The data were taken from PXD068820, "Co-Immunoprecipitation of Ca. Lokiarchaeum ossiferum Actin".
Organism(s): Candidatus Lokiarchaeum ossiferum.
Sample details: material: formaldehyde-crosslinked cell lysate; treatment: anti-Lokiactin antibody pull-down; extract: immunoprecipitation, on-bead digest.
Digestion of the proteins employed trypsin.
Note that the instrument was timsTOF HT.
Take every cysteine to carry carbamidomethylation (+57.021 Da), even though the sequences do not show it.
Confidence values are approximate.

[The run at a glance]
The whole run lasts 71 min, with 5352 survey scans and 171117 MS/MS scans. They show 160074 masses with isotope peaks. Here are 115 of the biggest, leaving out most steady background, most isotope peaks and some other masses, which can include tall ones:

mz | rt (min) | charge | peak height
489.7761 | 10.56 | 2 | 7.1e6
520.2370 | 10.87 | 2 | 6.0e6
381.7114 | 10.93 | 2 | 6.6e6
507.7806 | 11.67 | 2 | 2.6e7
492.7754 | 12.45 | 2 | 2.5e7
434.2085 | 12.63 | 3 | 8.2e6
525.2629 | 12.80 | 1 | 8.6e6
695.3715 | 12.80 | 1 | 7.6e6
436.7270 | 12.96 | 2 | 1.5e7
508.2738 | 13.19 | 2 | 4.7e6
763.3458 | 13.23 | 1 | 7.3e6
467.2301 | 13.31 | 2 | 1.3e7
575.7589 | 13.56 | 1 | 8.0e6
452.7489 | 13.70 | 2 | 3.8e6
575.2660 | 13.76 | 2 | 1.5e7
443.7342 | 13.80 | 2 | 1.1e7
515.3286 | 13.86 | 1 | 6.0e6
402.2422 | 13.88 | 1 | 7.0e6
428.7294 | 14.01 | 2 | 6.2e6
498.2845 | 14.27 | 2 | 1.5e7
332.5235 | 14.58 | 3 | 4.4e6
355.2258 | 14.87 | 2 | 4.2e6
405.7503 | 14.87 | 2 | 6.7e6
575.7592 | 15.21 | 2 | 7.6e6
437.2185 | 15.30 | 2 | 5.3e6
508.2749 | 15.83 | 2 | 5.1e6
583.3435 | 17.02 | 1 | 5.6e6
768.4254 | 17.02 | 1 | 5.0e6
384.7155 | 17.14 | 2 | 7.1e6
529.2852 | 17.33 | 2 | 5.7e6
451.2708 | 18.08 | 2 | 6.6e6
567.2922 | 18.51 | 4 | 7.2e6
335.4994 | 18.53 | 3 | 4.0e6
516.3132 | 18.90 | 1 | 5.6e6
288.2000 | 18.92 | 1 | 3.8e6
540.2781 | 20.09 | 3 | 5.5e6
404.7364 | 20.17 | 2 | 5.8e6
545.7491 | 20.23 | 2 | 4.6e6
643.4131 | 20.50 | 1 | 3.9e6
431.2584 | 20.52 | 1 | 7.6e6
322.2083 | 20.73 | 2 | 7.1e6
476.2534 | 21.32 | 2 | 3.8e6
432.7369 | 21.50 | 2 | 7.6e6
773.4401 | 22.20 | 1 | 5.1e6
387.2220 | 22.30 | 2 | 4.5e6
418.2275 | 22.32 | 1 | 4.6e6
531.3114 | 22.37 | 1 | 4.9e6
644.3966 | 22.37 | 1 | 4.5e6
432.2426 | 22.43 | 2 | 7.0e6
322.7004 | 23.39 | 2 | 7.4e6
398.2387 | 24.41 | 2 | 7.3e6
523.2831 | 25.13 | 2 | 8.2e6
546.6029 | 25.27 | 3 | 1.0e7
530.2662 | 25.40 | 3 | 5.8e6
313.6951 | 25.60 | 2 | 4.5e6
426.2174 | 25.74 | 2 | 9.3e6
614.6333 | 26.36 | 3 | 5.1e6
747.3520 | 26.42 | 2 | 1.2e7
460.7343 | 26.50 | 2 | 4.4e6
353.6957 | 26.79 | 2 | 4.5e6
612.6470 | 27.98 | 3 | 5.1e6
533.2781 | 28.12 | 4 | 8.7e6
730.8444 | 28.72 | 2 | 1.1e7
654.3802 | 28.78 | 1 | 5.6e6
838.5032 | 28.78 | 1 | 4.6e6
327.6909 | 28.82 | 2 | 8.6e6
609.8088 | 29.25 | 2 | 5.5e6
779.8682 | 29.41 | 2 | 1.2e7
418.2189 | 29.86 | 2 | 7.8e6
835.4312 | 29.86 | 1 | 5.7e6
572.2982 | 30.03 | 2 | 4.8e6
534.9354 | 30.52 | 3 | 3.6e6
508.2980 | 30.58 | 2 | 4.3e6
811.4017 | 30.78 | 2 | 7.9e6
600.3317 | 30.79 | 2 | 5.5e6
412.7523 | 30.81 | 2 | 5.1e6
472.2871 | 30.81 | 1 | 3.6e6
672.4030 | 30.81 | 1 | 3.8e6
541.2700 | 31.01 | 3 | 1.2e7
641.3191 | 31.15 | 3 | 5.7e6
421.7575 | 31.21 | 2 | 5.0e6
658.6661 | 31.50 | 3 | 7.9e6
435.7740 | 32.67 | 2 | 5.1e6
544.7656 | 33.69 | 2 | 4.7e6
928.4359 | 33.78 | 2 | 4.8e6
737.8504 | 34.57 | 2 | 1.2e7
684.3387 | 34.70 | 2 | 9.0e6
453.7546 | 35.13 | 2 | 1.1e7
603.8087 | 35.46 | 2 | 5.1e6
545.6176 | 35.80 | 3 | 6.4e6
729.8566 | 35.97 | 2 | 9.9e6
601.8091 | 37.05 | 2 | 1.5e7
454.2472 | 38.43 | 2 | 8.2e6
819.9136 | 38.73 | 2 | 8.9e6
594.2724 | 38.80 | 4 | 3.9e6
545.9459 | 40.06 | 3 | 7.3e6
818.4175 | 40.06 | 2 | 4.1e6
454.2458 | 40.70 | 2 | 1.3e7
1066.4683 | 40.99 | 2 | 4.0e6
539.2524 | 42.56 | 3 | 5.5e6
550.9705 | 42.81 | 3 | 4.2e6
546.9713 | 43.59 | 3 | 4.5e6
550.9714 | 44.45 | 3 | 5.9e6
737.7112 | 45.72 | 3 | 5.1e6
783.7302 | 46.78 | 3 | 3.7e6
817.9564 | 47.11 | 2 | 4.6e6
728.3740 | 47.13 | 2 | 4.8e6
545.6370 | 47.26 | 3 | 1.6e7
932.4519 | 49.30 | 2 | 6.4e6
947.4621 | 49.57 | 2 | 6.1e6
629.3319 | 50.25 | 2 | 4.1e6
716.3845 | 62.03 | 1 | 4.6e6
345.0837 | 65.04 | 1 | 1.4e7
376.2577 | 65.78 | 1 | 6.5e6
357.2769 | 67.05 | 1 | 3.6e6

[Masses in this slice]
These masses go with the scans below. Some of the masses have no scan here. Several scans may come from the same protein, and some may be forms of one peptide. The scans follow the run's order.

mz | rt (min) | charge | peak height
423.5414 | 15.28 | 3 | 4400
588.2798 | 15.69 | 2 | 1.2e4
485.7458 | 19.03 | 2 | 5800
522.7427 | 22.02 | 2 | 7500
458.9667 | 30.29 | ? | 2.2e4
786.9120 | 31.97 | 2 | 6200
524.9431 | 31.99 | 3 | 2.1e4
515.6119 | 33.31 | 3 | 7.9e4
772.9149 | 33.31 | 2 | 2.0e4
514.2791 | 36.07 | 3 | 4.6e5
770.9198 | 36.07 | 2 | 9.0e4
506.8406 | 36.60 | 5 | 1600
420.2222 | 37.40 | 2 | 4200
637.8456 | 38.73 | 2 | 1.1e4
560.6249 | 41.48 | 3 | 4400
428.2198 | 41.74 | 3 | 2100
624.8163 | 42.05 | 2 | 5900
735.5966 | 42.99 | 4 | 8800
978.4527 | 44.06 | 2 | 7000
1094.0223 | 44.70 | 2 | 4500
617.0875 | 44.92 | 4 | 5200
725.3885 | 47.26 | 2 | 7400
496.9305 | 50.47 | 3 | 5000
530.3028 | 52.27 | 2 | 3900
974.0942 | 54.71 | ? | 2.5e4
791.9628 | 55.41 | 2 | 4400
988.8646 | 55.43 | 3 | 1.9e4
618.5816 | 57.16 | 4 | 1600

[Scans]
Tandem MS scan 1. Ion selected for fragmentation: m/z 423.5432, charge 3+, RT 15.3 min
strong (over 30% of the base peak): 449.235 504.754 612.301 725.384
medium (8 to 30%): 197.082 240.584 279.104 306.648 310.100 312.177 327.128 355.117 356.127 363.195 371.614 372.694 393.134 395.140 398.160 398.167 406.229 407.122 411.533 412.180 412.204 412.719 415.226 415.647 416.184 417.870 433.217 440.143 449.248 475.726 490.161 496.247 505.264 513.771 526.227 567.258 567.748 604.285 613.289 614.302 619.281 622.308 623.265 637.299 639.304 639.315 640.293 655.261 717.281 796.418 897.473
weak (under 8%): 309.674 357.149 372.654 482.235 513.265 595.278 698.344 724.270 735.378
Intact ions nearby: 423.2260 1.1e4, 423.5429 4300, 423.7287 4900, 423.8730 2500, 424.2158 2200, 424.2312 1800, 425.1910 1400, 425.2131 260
Peak identities:
mz,ion
312.177,y2+ +HR
449.235,y3+ +H
612.301,y4+ +Y
306.648,y4++
725.384,y5+ +L
363.195,y5++
796.418,y6+ +A
897.473,y7+ +T
513.265,y8++ +Q
595.278,y4-NH3+
504.754,y8-NH3++
526.227,b5-H2O+
639.315,b6-H2O+
640.293,b6-NH3+
417.870,parent-NH3+++
513.771,y8++ isotope
Best match: QDQTALYHHR
Assignment confidence: firm
Lower-ranked matches: n/a
Source protein: ribonucleoside-triphosphate reductase (thioredoxin) (NEF87_002930, A0ABY6HT05)

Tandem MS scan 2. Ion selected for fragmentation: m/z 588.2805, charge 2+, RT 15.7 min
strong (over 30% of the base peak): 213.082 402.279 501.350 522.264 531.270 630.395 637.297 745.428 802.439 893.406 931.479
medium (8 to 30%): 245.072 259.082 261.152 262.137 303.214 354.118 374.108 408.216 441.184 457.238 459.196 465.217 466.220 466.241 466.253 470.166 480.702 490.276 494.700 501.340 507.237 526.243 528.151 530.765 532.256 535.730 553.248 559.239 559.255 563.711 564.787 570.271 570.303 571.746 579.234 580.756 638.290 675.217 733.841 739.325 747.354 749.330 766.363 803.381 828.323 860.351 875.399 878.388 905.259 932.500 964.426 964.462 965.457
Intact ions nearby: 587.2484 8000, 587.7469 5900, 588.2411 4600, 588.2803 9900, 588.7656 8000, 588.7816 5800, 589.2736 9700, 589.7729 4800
Peak identities:
mz,ion
303.214,y2+ +RK
402.279,y3+ +V
501.350,y4+ +V
630.395,y5+ +E
745.428,y6+ +D
802.439,y7+ +G
931.479,y8+ +E
466.241,y8++
530.765,y9++ +E
245.072,b2+ +DE
675.217,b6+
457.238,y8-H2O++
522.264,y9-NH3++
528.151,b5-H2O+
Best match: DEEGDEVVRK
Assignment confidence: firm
Lower-ranked matches: n/a
Source protein: Serine--tRNA ligase (NEF87_002830, A0ABY6HSQ2)

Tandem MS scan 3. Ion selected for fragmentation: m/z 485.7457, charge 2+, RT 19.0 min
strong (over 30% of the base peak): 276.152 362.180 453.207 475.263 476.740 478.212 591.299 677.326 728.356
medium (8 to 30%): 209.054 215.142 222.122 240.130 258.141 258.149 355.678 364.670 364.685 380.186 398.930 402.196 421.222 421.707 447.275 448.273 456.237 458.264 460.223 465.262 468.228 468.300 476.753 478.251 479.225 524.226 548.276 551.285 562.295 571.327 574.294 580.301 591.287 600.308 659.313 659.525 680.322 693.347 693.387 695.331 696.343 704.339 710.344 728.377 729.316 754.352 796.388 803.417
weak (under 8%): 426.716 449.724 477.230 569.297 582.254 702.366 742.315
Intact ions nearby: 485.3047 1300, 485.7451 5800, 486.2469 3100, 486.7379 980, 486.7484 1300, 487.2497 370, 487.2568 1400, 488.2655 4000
Peak identities:
mz,ion
276.152,y2+ +EK
478.212,y4+ +SD
591.299,y5+ +I
728.356,y6+ +H
364.685,y6++
421.222,y7++ +I
380.186,b3+ +EIH
580.301,b5+ +IS
695.331,b6+ +D
258.141,y2-H2O+
710.344,y6-H2O+
355.678,y6-H2O++
362.180,b3-H2O+
475.263,b4-H2O+
562.295,b5-H2O+
677.326,b6-H2O+
215.142,a2+
476.740,parent-H2O++
477.230,parent-NH3++
453.207,internal HISD
Best match: EIHISDEK
Assignment confidence: firm
Lower-ranked matches: n/a
Source protein: Serine/threonine specific protein phosphatases domain-containing protein (NEF87_001228, A0ABY6HNQ9)

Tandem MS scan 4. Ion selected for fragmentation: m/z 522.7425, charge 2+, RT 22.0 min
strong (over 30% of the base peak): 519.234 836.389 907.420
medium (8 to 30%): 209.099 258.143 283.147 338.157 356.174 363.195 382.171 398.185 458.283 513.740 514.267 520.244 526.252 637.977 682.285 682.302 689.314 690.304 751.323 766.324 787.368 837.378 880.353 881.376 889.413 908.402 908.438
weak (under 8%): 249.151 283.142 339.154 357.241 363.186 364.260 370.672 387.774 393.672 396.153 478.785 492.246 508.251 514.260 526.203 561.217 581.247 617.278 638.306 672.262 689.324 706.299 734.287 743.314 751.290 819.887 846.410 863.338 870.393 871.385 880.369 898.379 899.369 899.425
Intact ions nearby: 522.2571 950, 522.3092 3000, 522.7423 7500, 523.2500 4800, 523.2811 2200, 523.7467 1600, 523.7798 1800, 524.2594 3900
Peak identities:
mz,ion
363.186,y3+ +SEK
526.252,y4+ +Y
689.314,y5+ +Y
836.389,y6+ +F
907.420,y7+ +A
209.099,b2+ +HA
356.174,b3+ +F
519.234,b4+ +Y
682.302,b5+ +Y
898.379,b7+ +SE
258.143,y2-H2O+
889.413,y7-H2O+
338.157,b3-H2O+
751.323,b6-H2O+
880.369,b7-H2O+
513.740,parent-H2O++
Best match: HAFYYSEK
Assignment confidence: firm
Lower-ranked matches: n/a
Source protein: Serine/threonine specific protein phosphatases domain-containing protein (NEF87_001228, A0ABY6HNQ9)

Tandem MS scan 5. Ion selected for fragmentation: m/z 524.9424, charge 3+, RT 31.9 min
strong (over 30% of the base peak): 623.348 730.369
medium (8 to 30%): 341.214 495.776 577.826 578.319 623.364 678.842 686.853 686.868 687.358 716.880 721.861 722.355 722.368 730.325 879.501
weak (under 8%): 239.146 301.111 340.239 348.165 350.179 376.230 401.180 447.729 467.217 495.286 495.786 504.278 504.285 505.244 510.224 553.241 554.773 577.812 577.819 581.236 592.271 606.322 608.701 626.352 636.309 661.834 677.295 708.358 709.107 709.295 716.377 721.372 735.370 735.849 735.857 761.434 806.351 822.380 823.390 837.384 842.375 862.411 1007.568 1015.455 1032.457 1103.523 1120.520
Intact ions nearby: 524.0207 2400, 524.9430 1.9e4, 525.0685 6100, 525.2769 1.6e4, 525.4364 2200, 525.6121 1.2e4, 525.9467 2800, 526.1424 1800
Peak identities:
mz,ion
341.214,y3+ +PPK
623.348,y6+ +PGQ
376.230,y7++ +K
879.501,y8+ +Q
1007.568,y9+ +Q
504.285,y9++
577.819,y10++ +F
686.853,y11++ +W[Dioxidation]
730.369,y12++ +S
822.380,b6+
606.322,y6-NH3+
495.776,y9-NH3++
721.372,y12-H2O++
721.861,y12-NH3++
401.180,b3-H2O+
677.295,b5-NH3+
581.236,internal SW[Dioxidation]FQ
687.358,y11++ isotope
722.368,y12-NH3++ isotope
Best match: LSW[Dioxidation]FQQKPGQPPK
Assignment confidence: good
Lower-ranked matches: n/a

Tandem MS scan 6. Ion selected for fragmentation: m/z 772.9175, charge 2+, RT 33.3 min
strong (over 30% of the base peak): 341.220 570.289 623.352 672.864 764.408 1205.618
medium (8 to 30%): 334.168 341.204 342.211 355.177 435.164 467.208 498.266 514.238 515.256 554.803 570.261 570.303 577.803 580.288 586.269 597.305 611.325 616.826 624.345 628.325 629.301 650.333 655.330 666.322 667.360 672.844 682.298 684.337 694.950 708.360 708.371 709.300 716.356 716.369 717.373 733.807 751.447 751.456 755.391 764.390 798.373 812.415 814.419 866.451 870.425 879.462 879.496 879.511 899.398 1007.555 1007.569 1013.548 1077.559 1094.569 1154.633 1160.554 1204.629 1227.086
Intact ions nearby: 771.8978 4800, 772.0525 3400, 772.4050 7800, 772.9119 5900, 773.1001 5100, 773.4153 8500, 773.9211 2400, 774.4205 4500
Compared with scan 5, the neutral mass is about 27.98 Da lighter. Recurring here: that scan's y3+, y6+, y8+ and y9+. Moved by the same mass, divided by the ion's charge: scan 5's y11++ to 672.864, y12++ to 716.369.
Peak identities:
mz,ion
341.220,y3+ +PPK
623.352,y6+ +PGQ
751.447,y7+ +K
879.511,y8+ +Q
1007.569,y9+ +Q
1154.633,y10+ +F
672.864,y11++ +W[Trp->Kynurenin]
716.369,y12++ +S
666.322,b5+
1204.629,b10+
764.408,parent-NH3++
Best match: LSW[Trp->Kynurenin]FQQKPGQPPK
Assignment confidence: good
Lower-ranked matches: n/a

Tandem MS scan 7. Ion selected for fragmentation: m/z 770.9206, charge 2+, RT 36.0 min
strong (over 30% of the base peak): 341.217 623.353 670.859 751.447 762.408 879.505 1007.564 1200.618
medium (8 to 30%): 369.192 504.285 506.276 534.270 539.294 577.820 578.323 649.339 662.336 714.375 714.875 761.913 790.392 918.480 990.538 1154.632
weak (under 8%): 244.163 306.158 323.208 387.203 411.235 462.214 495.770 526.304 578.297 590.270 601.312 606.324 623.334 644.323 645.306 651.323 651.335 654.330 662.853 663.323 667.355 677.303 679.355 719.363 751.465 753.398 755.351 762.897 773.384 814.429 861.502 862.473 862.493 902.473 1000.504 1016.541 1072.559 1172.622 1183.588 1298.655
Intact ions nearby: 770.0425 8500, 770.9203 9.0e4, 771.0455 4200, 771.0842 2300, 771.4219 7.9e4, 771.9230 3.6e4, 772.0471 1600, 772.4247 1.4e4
Relative to scan 6, this peptide measures about 3.99 Da lighter. Shared peaks include that scan's y3+, y6+, y7+, y8+, y9+ and y10+. Moved by the same mass, divided by the ion's charge: that scan's b5+ to 662.336, b10+ to 1200.618, y11++ to 670.859, y12++ to 714.375.
Peak identities:
mz,ion
244.163,y2+ +PK
341.217,y3+ +P
623.353,y6+ +PGQ
751.447,y7+ +K
879.505,y8+ +Q
1007.564,y9+ +Q
504.285,y9++
1154.632,y10+ +F
577.820,y10++
670.859,y11++ +W
714.375,y12++ +S
387.203,b3+ +LSW
534.270,b4+ +F
662.336,b5+ +Q
790.392,b6+ +Q
918.480,b7+ +K
1072.559,b9+ +PG
1200.618,b10+ +Q
649.339,b11++ +P
323.208,y3-H2O+
606.324,y6-NH3+
862.473,y8-NH3+
990.538,y9-NH3+
495.770,y9-NH3++
369.192,b3-H2O+
644.323,b5-H2O+
645.306,b5-NH3+
1183.588,b10-NH3+
506.276,a4+
1172.622,a10+
761.913,parent-H2O++
762.408,parent-NH3++
411.235,internal QKPG
462.214,internal WFQ
590.270,internal WFQQ
578.323,y10++ isotope
714.875,y12++ isotope
Best match: LSWFQQKPGQPPK
Assignment confidence: firm
Lower-ranked matches: n/a

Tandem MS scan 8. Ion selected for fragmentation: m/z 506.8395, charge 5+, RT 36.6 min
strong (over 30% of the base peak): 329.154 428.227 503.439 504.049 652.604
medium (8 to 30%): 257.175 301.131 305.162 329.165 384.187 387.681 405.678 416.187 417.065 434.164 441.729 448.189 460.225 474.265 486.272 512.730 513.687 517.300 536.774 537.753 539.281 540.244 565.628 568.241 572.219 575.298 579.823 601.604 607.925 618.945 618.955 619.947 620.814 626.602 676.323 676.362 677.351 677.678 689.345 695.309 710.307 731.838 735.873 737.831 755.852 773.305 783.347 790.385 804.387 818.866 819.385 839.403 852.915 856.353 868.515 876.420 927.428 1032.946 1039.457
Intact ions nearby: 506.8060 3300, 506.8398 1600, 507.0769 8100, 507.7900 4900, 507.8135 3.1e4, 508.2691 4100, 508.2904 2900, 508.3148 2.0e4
Peak identities:
mz,ion
539.281,y4+
790.385,y6+ +NH
927.428,y7+ +H
620.814,y10++ +EAL
689.345,y11++ +H
804.387,y13++ +VM
329.154,b3+ +RGD
428.227,b4+ +V
575.298,b5+ +F
710.307,b12++
618.955,b16+++
839.403,y14-NH3++
503.439,parent-NH3^5
448.189,internal TCSV
Best match: RGDVFTCSVMHEALHNHYTQK
Assignment confidence: firm
Lower-ranked matches: n/a

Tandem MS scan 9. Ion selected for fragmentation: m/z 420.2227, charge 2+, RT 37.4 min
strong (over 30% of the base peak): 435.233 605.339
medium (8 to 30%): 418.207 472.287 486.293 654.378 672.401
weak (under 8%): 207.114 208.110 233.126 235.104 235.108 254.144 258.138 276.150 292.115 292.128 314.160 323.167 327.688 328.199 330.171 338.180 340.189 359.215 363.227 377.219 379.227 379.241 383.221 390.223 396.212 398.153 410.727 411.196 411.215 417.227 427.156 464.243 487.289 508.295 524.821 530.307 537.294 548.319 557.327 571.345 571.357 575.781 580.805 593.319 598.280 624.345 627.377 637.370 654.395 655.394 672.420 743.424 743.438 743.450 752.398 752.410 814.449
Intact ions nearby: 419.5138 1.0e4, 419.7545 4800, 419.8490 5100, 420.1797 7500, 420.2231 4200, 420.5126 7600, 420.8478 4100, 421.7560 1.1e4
Peak identities:
mz,ion
338.180,y2+ +YR
435.233,y3+ +P
548.319,y4+ +I
605.339,y5+ +G
752.410,y6+ +F
235.108,b2+ +SF
292.128,b3+ +G
418.207,y3-NH3+
530.307,y4-H2O+
207.114,a2+
411.215,parent-H2O++
Best match: SFGIPYR
Assignment confidence: firm
Lower-ranked matches: n/a
Source protein: Serine--tRNA ligase (NEF87_002830, A0ABY6HSQ2)

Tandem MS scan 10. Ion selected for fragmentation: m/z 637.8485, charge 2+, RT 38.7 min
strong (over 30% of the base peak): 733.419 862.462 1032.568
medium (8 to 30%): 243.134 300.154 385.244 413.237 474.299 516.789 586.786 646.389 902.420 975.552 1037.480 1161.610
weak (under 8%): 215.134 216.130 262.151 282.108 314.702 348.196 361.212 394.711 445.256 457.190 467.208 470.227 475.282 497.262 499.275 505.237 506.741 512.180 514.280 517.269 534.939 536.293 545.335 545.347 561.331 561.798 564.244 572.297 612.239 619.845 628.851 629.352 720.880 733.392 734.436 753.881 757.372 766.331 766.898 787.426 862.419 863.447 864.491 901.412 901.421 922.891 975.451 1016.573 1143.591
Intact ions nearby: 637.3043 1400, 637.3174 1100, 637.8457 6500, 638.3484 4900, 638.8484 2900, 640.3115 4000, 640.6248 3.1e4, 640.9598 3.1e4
Peak identities:
mz,ion
262.151,y2+ +SR
474.299,y4+ +LV
545.335,y5+ +A
646.389,y6+ +T
733.419,y7+ +S
862.462,y8+ +E
975.552,y9+ +L
1032.568,y10+ +G
516.789,y10++
1161.610,y11+ +E
243.134,b2+ +IE
300.154,b3+ +G
413.237,b4+ +L
1143.591,y11-H2O+
572.297,y11-H2O++
385.244,a4+
628.851,parent-H2O++
629.352,parent-H2O++ isotope
Best match: IEGLESTALVSR
Assignment confidence: firm
Lower-ranked matches: n/a
Source protein: Roadblock/LAMTOR2 domain-containing protein (NEF87_001506, A0ABY6HNX0)

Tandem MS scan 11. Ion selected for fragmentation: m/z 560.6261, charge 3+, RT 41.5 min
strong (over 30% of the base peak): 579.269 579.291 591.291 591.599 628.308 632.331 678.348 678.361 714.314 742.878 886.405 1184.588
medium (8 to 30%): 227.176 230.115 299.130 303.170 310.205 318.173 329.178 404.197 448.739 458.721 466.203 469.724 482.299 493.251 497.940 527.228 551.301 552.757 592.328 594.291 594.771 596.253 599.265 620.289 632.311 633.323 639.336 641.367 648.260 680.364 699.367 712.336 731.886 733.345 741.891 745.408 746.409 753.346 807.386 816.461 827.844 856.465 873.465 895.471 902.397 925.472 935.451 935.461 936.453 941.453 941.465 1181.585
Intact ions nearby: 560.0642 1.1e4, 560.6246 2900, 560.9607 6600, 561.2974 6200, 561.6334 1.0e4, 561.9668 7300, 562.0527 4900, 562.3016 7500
Peak identities:
mz,ion
632.331,y6+
745.408,y7+ +I
873.465,y8+ +Q
551.301,y10++ +VE
466.203,b4+
579.291,b5+ +L
678.361,b6+ +V
807.386,b7+ +E
404.197,b7++
935.461,b8+ +Q
493.251,y9-NH3++
Best match: NHVDLVEQIDGAEIK
Assignment confidence: good
Lower-ranked matches: n/a
Source protein: Serine--tRNA ligase (NEF87_002830, A0ABY6HSQ2)

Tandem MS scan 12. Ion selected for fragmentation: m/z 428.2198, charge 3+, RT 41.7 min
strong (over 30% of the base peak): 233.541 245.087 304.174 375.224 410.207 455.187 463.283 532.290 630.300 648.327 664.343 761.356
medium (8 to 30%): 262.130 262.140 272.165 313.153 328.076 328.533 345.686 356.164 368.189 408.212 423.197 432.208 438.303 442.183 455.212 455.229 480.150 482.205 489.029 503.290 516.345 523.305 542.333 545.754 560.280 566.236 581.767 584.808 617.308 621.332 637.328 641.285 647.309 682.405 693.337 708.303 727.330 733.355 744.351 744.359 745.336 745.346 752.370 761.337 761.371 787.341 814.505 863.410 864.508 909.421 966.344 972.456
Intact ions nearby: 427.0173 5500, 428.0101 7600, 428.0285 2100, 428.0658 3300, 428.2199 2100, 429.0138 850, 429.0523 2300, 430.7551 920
Peak identities:
mz,ion
262.140,y2+ +DK
375.224,y3+ +I
304.174,b2+ +FR
532.290,b4+ +LD
647.309,b5+ +D
761.356,b6+ +N
733.355,y6-H2O+
630.300,b5-NH3+
Best match: FRLDDNFIDK
Assignment confidence: firm
Lower-ranked matches: n/a
Source protein: ribonucleoside-triphosphate reductase (thioredoxin) (NEF87_002930, A0ABY6HT05)

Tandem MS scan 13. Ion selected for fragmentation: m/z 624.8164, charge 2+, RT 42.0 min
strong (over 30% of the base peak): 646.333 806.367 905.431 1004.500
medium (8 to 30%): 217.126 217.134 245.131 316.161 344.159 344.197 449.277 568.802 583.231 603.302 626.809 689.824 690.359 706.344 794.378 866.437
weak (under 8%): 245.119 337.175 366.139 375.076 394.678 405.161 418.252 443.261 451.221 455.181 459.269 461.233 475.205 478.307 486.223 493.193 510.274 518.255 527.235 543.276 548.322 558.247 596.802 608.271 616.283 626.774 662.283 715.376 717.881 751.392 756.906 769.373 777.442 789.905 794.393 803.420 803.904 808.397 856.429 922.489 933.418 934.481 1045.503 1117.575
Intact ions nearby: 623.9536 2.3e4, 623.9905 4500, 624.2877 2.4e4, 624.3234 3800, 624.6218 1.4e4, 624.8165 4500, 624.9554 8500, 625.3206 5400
Peak identities:
mz,ion
646.333,y5+
806.367,y6+ +C
905.431,y7+ +V
1004.500,y8+ +V
1117.575,y9+ +I
245.131,b2+ +MI
344.197,b3+ +V
443.261,b4+ +V
603.302,b5+ +C
394.678,y6-H2O++
217.134,a2+
Best match: MIVVCPTCLR
Assignment confidence: firm
Lower-ranked matches: n/a
Source protein: Serine/threonine specific protein phosphatases domain-containing protein (NEF87_001228, A0ABY6HNQ9)

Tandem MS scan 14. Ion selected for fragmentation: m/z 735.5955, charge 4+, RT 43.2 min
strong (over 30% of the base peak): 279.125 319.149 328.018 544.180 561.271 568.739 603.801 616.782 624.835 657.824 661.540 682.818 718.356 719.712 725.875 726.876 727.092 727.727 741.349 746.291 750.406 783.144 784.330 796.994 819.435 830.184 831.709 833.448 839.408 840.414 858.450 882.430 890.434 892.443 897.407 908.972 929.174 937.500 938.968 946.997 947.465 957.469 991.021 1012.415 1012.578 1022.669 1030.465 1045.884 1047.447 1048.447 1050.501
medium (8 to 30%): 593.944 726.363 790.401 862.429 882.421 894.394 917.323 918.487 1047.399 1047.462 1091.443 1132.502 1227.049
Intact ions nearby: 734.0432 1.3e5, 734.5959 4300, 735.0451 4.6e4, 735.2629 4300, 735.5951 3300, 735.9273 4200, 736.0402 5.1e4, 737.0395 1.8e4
Peak identities: none
Best match: unknown

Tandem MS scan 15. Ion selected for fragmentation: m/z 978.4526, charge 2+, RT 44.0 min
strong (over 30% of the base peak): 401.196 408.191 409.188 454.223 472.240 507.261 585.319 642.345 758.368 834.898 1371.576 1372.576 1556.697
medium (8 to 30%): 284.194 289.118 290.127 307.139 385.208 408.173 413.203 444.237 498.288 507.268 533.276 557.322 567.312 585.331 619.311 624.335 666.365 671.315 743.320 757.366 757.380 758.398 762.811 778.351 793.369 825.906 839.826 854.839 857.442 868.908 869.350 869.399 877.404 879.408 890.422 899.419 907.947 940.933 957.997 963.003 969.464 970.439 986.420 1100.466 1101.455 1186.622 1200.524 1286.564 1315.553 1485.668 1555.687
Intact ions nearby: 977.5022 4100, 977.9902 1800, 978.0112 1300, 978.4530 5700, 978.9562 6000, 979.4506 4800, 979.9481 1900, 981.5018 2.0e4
Peak identities:
mz,ion
307.139,y2+ +CK
408.191,y3+ +T
507.261,y4+ +V
1100.466,y9+
1371.576,y12+ +GDV
1555.687,y14+ +AL
778.351,y14++
834.898,y15++ +I
899.419,y16++ +E
401.196,b4+
472.240,b5+ +A
585.319,b6+ +L
642.345,b7+ +G
757.366,b8+ +D
1286.564,b13+
890.422,y16-H2O++
454.223,b5-H2O+
567.312,b6-H2O+
624.335,b7-H2O+
385.208,internal AEIA
1372.576,y12+ isotope
Best match: SAEIALGDVDDEAYVTCK
Assignment confidence: firm
Lower-ranked matches: n/a
Source protein: ribonucleoside-triphosphate reductase (thioredoxin) (NEF87_002930, A0ABY6HT05)

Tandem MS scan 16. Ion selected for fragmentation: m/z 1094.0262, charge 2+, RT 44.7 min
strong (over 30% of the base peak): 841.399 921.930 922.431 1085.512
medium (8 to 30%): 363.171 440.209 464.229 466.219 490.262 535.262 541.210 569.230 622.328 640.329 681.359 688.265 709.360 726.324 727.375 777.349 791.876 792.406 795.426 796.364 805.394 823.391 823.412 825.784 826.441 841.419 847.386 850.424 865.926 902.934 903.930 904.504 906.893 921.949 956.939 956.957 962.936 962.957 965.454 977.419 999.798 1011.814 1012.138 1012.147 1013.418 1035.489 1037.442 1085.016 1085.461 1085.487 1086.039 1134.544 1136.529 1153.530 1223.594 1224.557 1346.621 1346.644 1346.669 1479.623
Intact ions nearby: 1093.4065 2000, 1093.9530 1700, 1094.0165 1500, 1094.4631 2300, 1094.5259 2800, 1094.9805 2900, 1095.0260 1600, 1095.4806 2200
Peak identities:
mz,ion
464.229,y4+
535.262,y5+ +A
1035.489,y11+
1134.544,y12+ +V
1346.644,y14+ +PD
962.957,y19++
640.329,b5+
727.375,b6+ +S
841.419,b7+ +N
1223.594,b11+
622.328,b5-H2O+
709.360,b6-H2O+
823.391,b7-H2O+
1085.016,parent-H2O++
1085.512,parent-NH3++
Best match: VYLYTSNPDVASGDGIAMASR
Assignment confidence: good
Lower-ranked matches: n/a
Source protein: L-aspartate oxidase (NEF87_003737, A0ABY6HYQ4)

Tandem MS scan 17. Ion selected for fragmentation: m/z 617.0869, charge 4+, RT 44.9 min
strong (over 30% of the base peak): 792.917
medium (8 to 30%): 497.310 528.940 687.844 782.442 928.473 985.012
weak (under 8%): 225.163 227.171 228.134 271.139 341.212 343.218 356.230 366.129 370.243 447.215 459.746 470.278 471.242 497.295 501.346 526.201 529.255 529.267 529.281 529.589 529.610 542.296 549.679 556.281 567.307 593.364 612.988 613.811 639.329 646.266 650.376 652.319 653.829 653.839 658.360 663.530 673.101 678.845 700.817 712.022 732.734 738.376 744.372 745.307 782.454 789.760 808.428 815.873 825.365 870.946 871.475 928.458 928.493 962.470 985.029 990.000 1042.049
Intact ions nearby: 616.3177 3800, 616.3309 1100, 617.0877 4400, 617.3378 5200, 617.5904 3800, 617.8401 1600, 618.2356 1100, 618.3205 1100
Peak identities:
mz,ion
501.346,y4+
652.319,y11++
687.844,y12++ +A
792.917,y14++ +PI
528.940,y14+++
870.946,y16++ +GV
928.473,y17++ +D
985.012,y18++ +I
271.139,b3+ +VGN
497.310,b5+ +IL
782.442,b8+ +IDG
678.845,y12-H2O++
593.364,b6-NH3+
228.134,internal NI
Best match: VGNILIDGVPIAKDEEGDEVVRK
Assignment confidence: good
Lower-ranked matches: n/a
Source protein: Serine--tRNA ligase (NEF87_002830, A0ABY6HSQ2)

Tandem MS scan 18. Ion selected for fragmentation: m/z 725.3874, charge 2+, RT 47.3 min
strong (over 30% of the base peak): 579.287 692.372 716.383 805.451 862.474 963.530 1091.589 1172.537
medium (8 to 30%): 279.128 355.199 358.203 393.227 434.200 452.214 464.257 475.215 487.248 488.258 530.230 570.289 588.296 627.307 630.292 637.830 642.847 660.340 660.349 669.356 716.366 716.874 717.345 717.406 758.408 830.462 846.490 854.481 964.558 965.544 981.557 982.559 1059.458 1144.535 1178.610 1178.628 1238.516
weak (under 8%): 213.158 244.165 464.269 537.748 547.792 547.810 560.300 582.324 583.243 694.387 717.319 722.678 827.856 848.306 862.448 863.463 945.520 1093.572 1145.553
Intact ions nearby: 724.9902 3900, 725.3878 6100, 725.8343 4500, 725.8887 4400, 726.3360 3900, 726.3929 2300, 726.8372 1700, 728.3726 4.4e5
Peak identities:
mz,ion
393.227,y3+ +FAR
464.257,y4+ +A
579.287,y5+ +D
692.372,y6+ +I
805.451,y7+ +I
862.474,y8+ +G
963.530,y9+ +T
1091.589,y10+ +Q
1178.610,y11+ +S
487.248,b5+
588.296,b6+ +T
758.408,b8+ +GI
945.520,y9-H2O+
660.340,y13-NH3++
570.289,b6-H2O+
627.307,b7-H2O+
244.165,a3+
560.300,a6+
716.383,parent-H2O++
716.874,parent-NH3++
Best match: IGTSQTGIIDAFAR
Assignment confidence: firm
Lower-ranked matches: n/a
Source protein: ribonucleoside-triphosphate reductase (thioredoxin) (NEF87_002930, A0ABY6HT05)

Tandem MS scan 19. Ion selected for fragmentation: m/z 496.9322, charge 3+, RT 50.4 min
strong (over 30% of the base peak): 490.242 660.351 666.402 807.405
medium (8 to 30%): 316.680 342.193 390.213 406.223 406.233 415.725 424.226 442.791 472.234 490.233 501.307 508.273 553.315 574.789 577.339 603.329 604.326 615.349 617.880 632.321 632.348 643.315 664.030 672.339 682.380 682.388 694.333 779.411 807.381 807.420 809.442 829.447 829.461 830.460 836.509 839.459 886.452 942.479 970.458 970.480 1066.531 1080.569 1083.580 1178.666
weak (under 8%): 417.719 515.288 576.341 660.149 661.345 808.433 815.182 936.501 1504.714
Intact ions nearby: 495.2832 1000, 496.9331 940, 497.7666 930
Peak identities:
mz,ion
406.233,y4+
682.380,y6+ +YL
829.447,y7+ +F
490.242,b4+
603.329,b5+ +L
660.351,b6+ +G
807.420,b7+ +F
970.480,b8+ +Y
1083.580,b9+ +L
501.307,y5-H2O+
406.223,y7-H2O++
472.234,b4-H2O+
643.315,b6-NH3+
1066.531,b9-NH3+
424.226,internal FYL
Best match: ERGFLGFYLTSAK
Assignment confidence: firm
Lower-ranked matches: n/a
Source protein: GTP-binding protein (NEF87_005026, A0ABY6HZJ3)

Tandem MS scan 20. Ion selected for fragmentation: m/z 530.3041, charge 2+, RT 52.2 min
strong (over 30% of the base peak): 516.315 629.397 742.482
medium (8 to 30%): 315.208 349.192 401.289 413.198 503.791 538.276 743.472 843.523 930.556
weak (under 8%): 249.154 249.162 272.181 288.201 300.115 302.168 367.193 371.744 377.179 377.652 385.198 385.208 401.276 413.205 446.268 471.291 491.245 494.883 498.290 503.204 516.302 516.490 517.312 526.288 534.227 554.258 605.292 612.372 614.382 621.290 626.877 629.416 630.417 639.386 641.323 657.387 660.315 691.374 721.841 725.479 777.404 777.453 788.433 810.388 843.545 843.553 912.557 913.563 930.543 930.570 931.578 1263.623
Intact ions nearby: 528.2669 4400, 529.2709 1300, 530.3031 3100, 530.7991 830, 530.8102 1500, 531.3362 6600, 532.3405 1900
Peak identities:
mz,ion
288.201,y2+ +LR
401.289,y3+ +I
516.315,y4+ +D
629.397,y5+ +I
315.208,y5++
742.482,y6+ +L
371.744,y6++
843.523,y7+ +T
930.556,y8+ +S
612.372,y5-NH3+
912.557,y8-H2O+
300.115,b3-H2O+
413.205,b4-H2O+
526.288,b5-H2O+
641.323,b6-H2O+
302.168,internal STL
Best match: ESTLIDILR
Assignment confidence: firm
Lower-ranked matches: n/a
Source protein: ribonucleoside-triphosphate reductase (thioredoxin) (NEF87_002930, A0ABY6HT05)

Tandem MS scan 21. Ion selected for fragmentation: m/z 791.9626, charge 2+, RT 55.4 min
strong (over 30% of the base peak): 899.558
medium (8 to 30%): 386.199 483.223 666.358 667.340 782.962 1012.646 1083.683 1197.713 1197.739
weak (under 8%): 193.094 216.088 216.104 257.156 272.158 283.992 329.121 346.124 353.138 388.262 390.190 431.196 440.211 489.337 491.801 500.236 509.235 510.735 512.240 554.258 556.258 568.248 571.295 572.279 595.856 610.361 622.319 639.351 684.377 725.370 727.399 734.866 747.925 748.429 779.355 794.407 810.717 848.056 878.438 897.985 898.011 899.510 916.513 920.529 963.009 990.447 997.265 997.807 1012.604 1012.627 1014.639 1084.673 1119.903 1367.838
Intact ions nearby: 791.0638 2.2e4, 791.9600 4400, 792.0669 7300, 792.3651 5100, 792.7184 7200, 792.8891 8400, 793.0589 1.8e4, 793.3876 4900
Peak identities:
mz,ion
388.262,y3+ +QLK
899.558,y8+
1012.646,y9+ +L
1083.683,y10+ +A
1197.713,y11+ +N
1367.838,y13+ +GI
386.199,b4+
500.236,b5+ +N
571.295,b6+ +A
684.377,b7+ +L
483.223,b5-NH3+
554.258,b6-NH3+
666.358,b7-H2O+
667.340,b7-NH3+
782.962,parent-H2O++
Best match: NTGINALPLSITQLK
Assignment confidence: good
Lower-ranked matches: n/a
Source protein: ribonucleoside-triphosphate reductase (thioredoxin) (NEF87_002930, A0ABY6HT05)

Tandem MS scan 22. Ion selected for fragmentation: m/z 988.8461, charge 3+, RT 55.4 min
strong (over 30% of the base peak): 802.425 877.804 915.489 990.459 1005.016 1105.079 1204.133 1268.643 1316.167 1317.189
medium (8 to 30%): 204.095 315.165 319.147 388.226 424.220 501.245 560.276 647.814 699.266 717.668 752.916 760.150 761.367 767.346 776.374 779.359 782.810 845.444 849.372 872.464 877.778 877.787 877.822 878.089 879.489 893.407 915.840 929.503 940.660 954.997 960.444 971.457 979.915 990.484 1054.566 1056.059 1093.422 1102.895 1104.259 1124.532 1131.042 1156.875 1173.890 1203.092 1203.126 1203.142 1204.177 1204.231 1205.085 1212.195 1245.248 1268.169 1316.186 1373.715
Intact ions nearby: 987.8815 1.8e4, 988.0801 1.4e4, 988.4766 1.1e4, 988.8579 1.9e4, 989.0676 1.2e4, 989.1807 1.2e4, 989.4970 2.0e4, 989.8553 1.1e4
Peak identities:
mz,ion
752.916,y14++
1005.016,y18++
1054.566,y19++ +V
1105.079,y20++ +T
1203.126,y22++ +PV
1316.186,y24++ +PE
877.787,y24+++
915.489,y25+++ +L
560.276,b5+
Best match: GYLPEPVTVTW[Oxidation]NSGTLTNGVRTFPSVR
Assignment confidence: speculative
Lower-ranked matches: n/a

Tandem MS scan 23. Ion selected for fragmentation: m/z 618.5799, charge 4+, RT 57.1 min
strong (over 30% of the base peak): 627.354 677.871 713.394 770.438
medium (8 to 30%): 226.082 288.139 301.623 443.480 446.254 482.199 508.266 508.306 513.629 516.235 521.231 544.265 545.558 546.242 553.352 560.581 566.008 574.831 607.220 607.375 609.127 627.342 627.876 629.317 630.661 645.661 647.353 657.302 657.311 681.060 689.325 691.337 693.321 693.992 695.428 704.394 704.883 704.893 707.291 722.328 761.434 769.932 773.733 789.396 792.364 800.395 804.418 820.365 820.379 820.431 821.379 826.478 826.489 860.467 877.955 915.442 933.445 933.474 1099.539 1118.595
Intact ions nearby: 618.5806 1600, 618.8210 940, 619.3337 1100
Peak identities:
mz,ion
553.352,y4+
695.428,y6+ +AA
627.354,y11++
677.871,y12++ +T
713.394,y13++ +A
769.932,y14++ +I
513.629,y14+++
826.478,y15++ +L
657.311,b6+
820.379,b7+ +Y
933.445,b8+ +L
607.375,y5-NH3+
574.831,y10-H2O++
704.394,y13-H2O++
704.883,y13-NH3++
761.434,y14-NH3++
915.442,b8-H2O+
629.317,a6+
704.893,y13-H2O++ isotope
770.438,y14++ isotope
Best match: IEGEDLYLIATSEQTLAALHRK
Assignment confidence: good
Lower-ranked matches: n/a
Source protein: Serine--tRNA ligase (NEF87_002830, A0ABY6HSQ2)

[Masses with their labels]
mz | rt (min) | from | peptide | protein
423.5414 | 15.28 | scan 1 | QDQTALYHHR | ribonucleoside-triphosphate reductase (thioredoxin) (A0ABY6HT05)
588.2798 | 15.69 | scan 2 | DEEGDEVVRK | Serine--tRNA ligase (A0ABY6HSQ2)
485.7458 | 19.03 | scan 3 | EIHISDEK | Serine/threonine specific protein phosphatases domain-containing protein (A0ABY6HNQ9)
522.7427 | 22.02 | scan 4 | HAFYYSEK | Serine/threonine specific protein phosphatases domain-containing protein (A0ABY6HNQ9)
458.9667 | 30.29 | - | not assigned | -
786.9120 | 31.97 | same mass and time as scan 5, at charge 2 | LSW[Dioxidation]FQQKPGQPPK | -
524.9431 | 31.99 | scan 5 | LSW[Dioxidation]FQQKPGQPPK | -
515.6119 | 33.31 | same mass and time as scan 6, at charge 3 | LSW[Trp->Kynurenin]FQQKPGQPPK | -
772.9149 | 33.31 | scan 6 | LSW[Trp->Kynurenin]FQQKPGQPPK | -
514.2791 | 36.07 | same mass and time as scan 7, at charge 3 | LSWFQQKPGQPPK | -
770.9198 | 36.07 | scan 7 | LSWFQQKPGQPPK | -
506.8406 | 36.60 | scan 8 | RGDVFTCSVMHEALHNHYTQK | -
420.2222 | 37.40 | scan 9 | SFGIPYR | Serine--tRNA ligase (A0ABY6HSQ2)
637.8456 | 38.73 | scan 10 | IEGLESTALVSR | Roadblock/LAMTOR2 domain-containing protein (A0ABY6HNX0)
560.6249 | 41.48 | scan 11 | NHVDLVEQIDGAEIK | Serine--tRNA ligase (A0ABY6HSQ2)
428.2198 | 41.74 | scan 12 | FRLDDNFIDK | ribonucleoside-triphosphate reductase (thioredoxin) (A0ABY6HT05)
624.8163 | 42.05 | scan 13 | MIVVCPTCLR | Serine/threonine specific protein phosphatases domain-containing protein (A0ABY6HNQ9)
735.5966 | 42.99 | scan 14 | not assigned | -
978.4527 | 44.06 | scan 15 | SAEIALGDVDDEAYVTCK | ribonucleoside-triphosphate reductase (thioredoxin) (A0ABY6HT05)
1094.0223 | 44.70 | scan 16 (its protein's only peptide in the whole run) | VYLYTSNPDVASGDGIAMASR | L-aspartate oxidase (A0ABY6HYQ4) (rests on one peptide)
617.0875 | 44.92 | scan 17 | VGNILIDGVPIAKDEEGDEVVRK | Serine--tRNA ligase (A0ABY6HSQ2)
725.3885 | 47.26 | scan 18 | IGTSQTGIIDAFAR | ribonucleoside-triphosphate reductase (thioredoxin) (A0ABY6HT05)
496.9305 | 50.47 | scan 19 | ERGFLGFYLTSAK | GTP-binding protein (A0ABY6HZJ3)
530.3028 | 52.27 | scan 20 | ESTLIDILR | ribonucleoside-triphosphate reductase (thioredoxin) (A0ABY6HT05)
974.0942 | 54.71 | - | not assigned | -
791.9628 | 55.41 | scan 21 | NTGINALPLSITQLK | ribonucleoside-triphosphate reductase (thioredoxin) (A0ABY6HT05)
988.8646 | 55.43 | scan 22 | GYLPEPVTVTW[Oxidation]NSGTLTNGVRTFPSVR (only a guess) | -
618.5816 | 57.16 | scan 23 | IEGEDLYLIATSEQTLAALHRK | Serine--tRNA ligase (A0ABY6HSQ2)

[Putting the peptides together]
- Scans 1, 12, 15, 18, 20 and 21: 6 peptides of ribonucleoside-triphosphate reductase (thioredoxin) (NEF87_002930, A0ABY6HT05). These scans cover residues 109-118, 372-399, 519-532, 604-612 and 818-832 of its 868 residues.
- Scans 2, 9, 11, 17 and 23: 5 peptides of Serine--tRNA ligase (NEF87_002830, A0ABY6HSQ2). These scans cover residues 105-127, 140-154, 221-242 and 312-318 of its 430 residues.
- Scans 3, 4 and 13: 3 peptides of Serine/threonine specific protein phosphatases domain-containing protein (NEF87_001228, A0ABY6HNQ9). These scans cover residues 13-20, 41-50 and 165-172 of its 509 residues.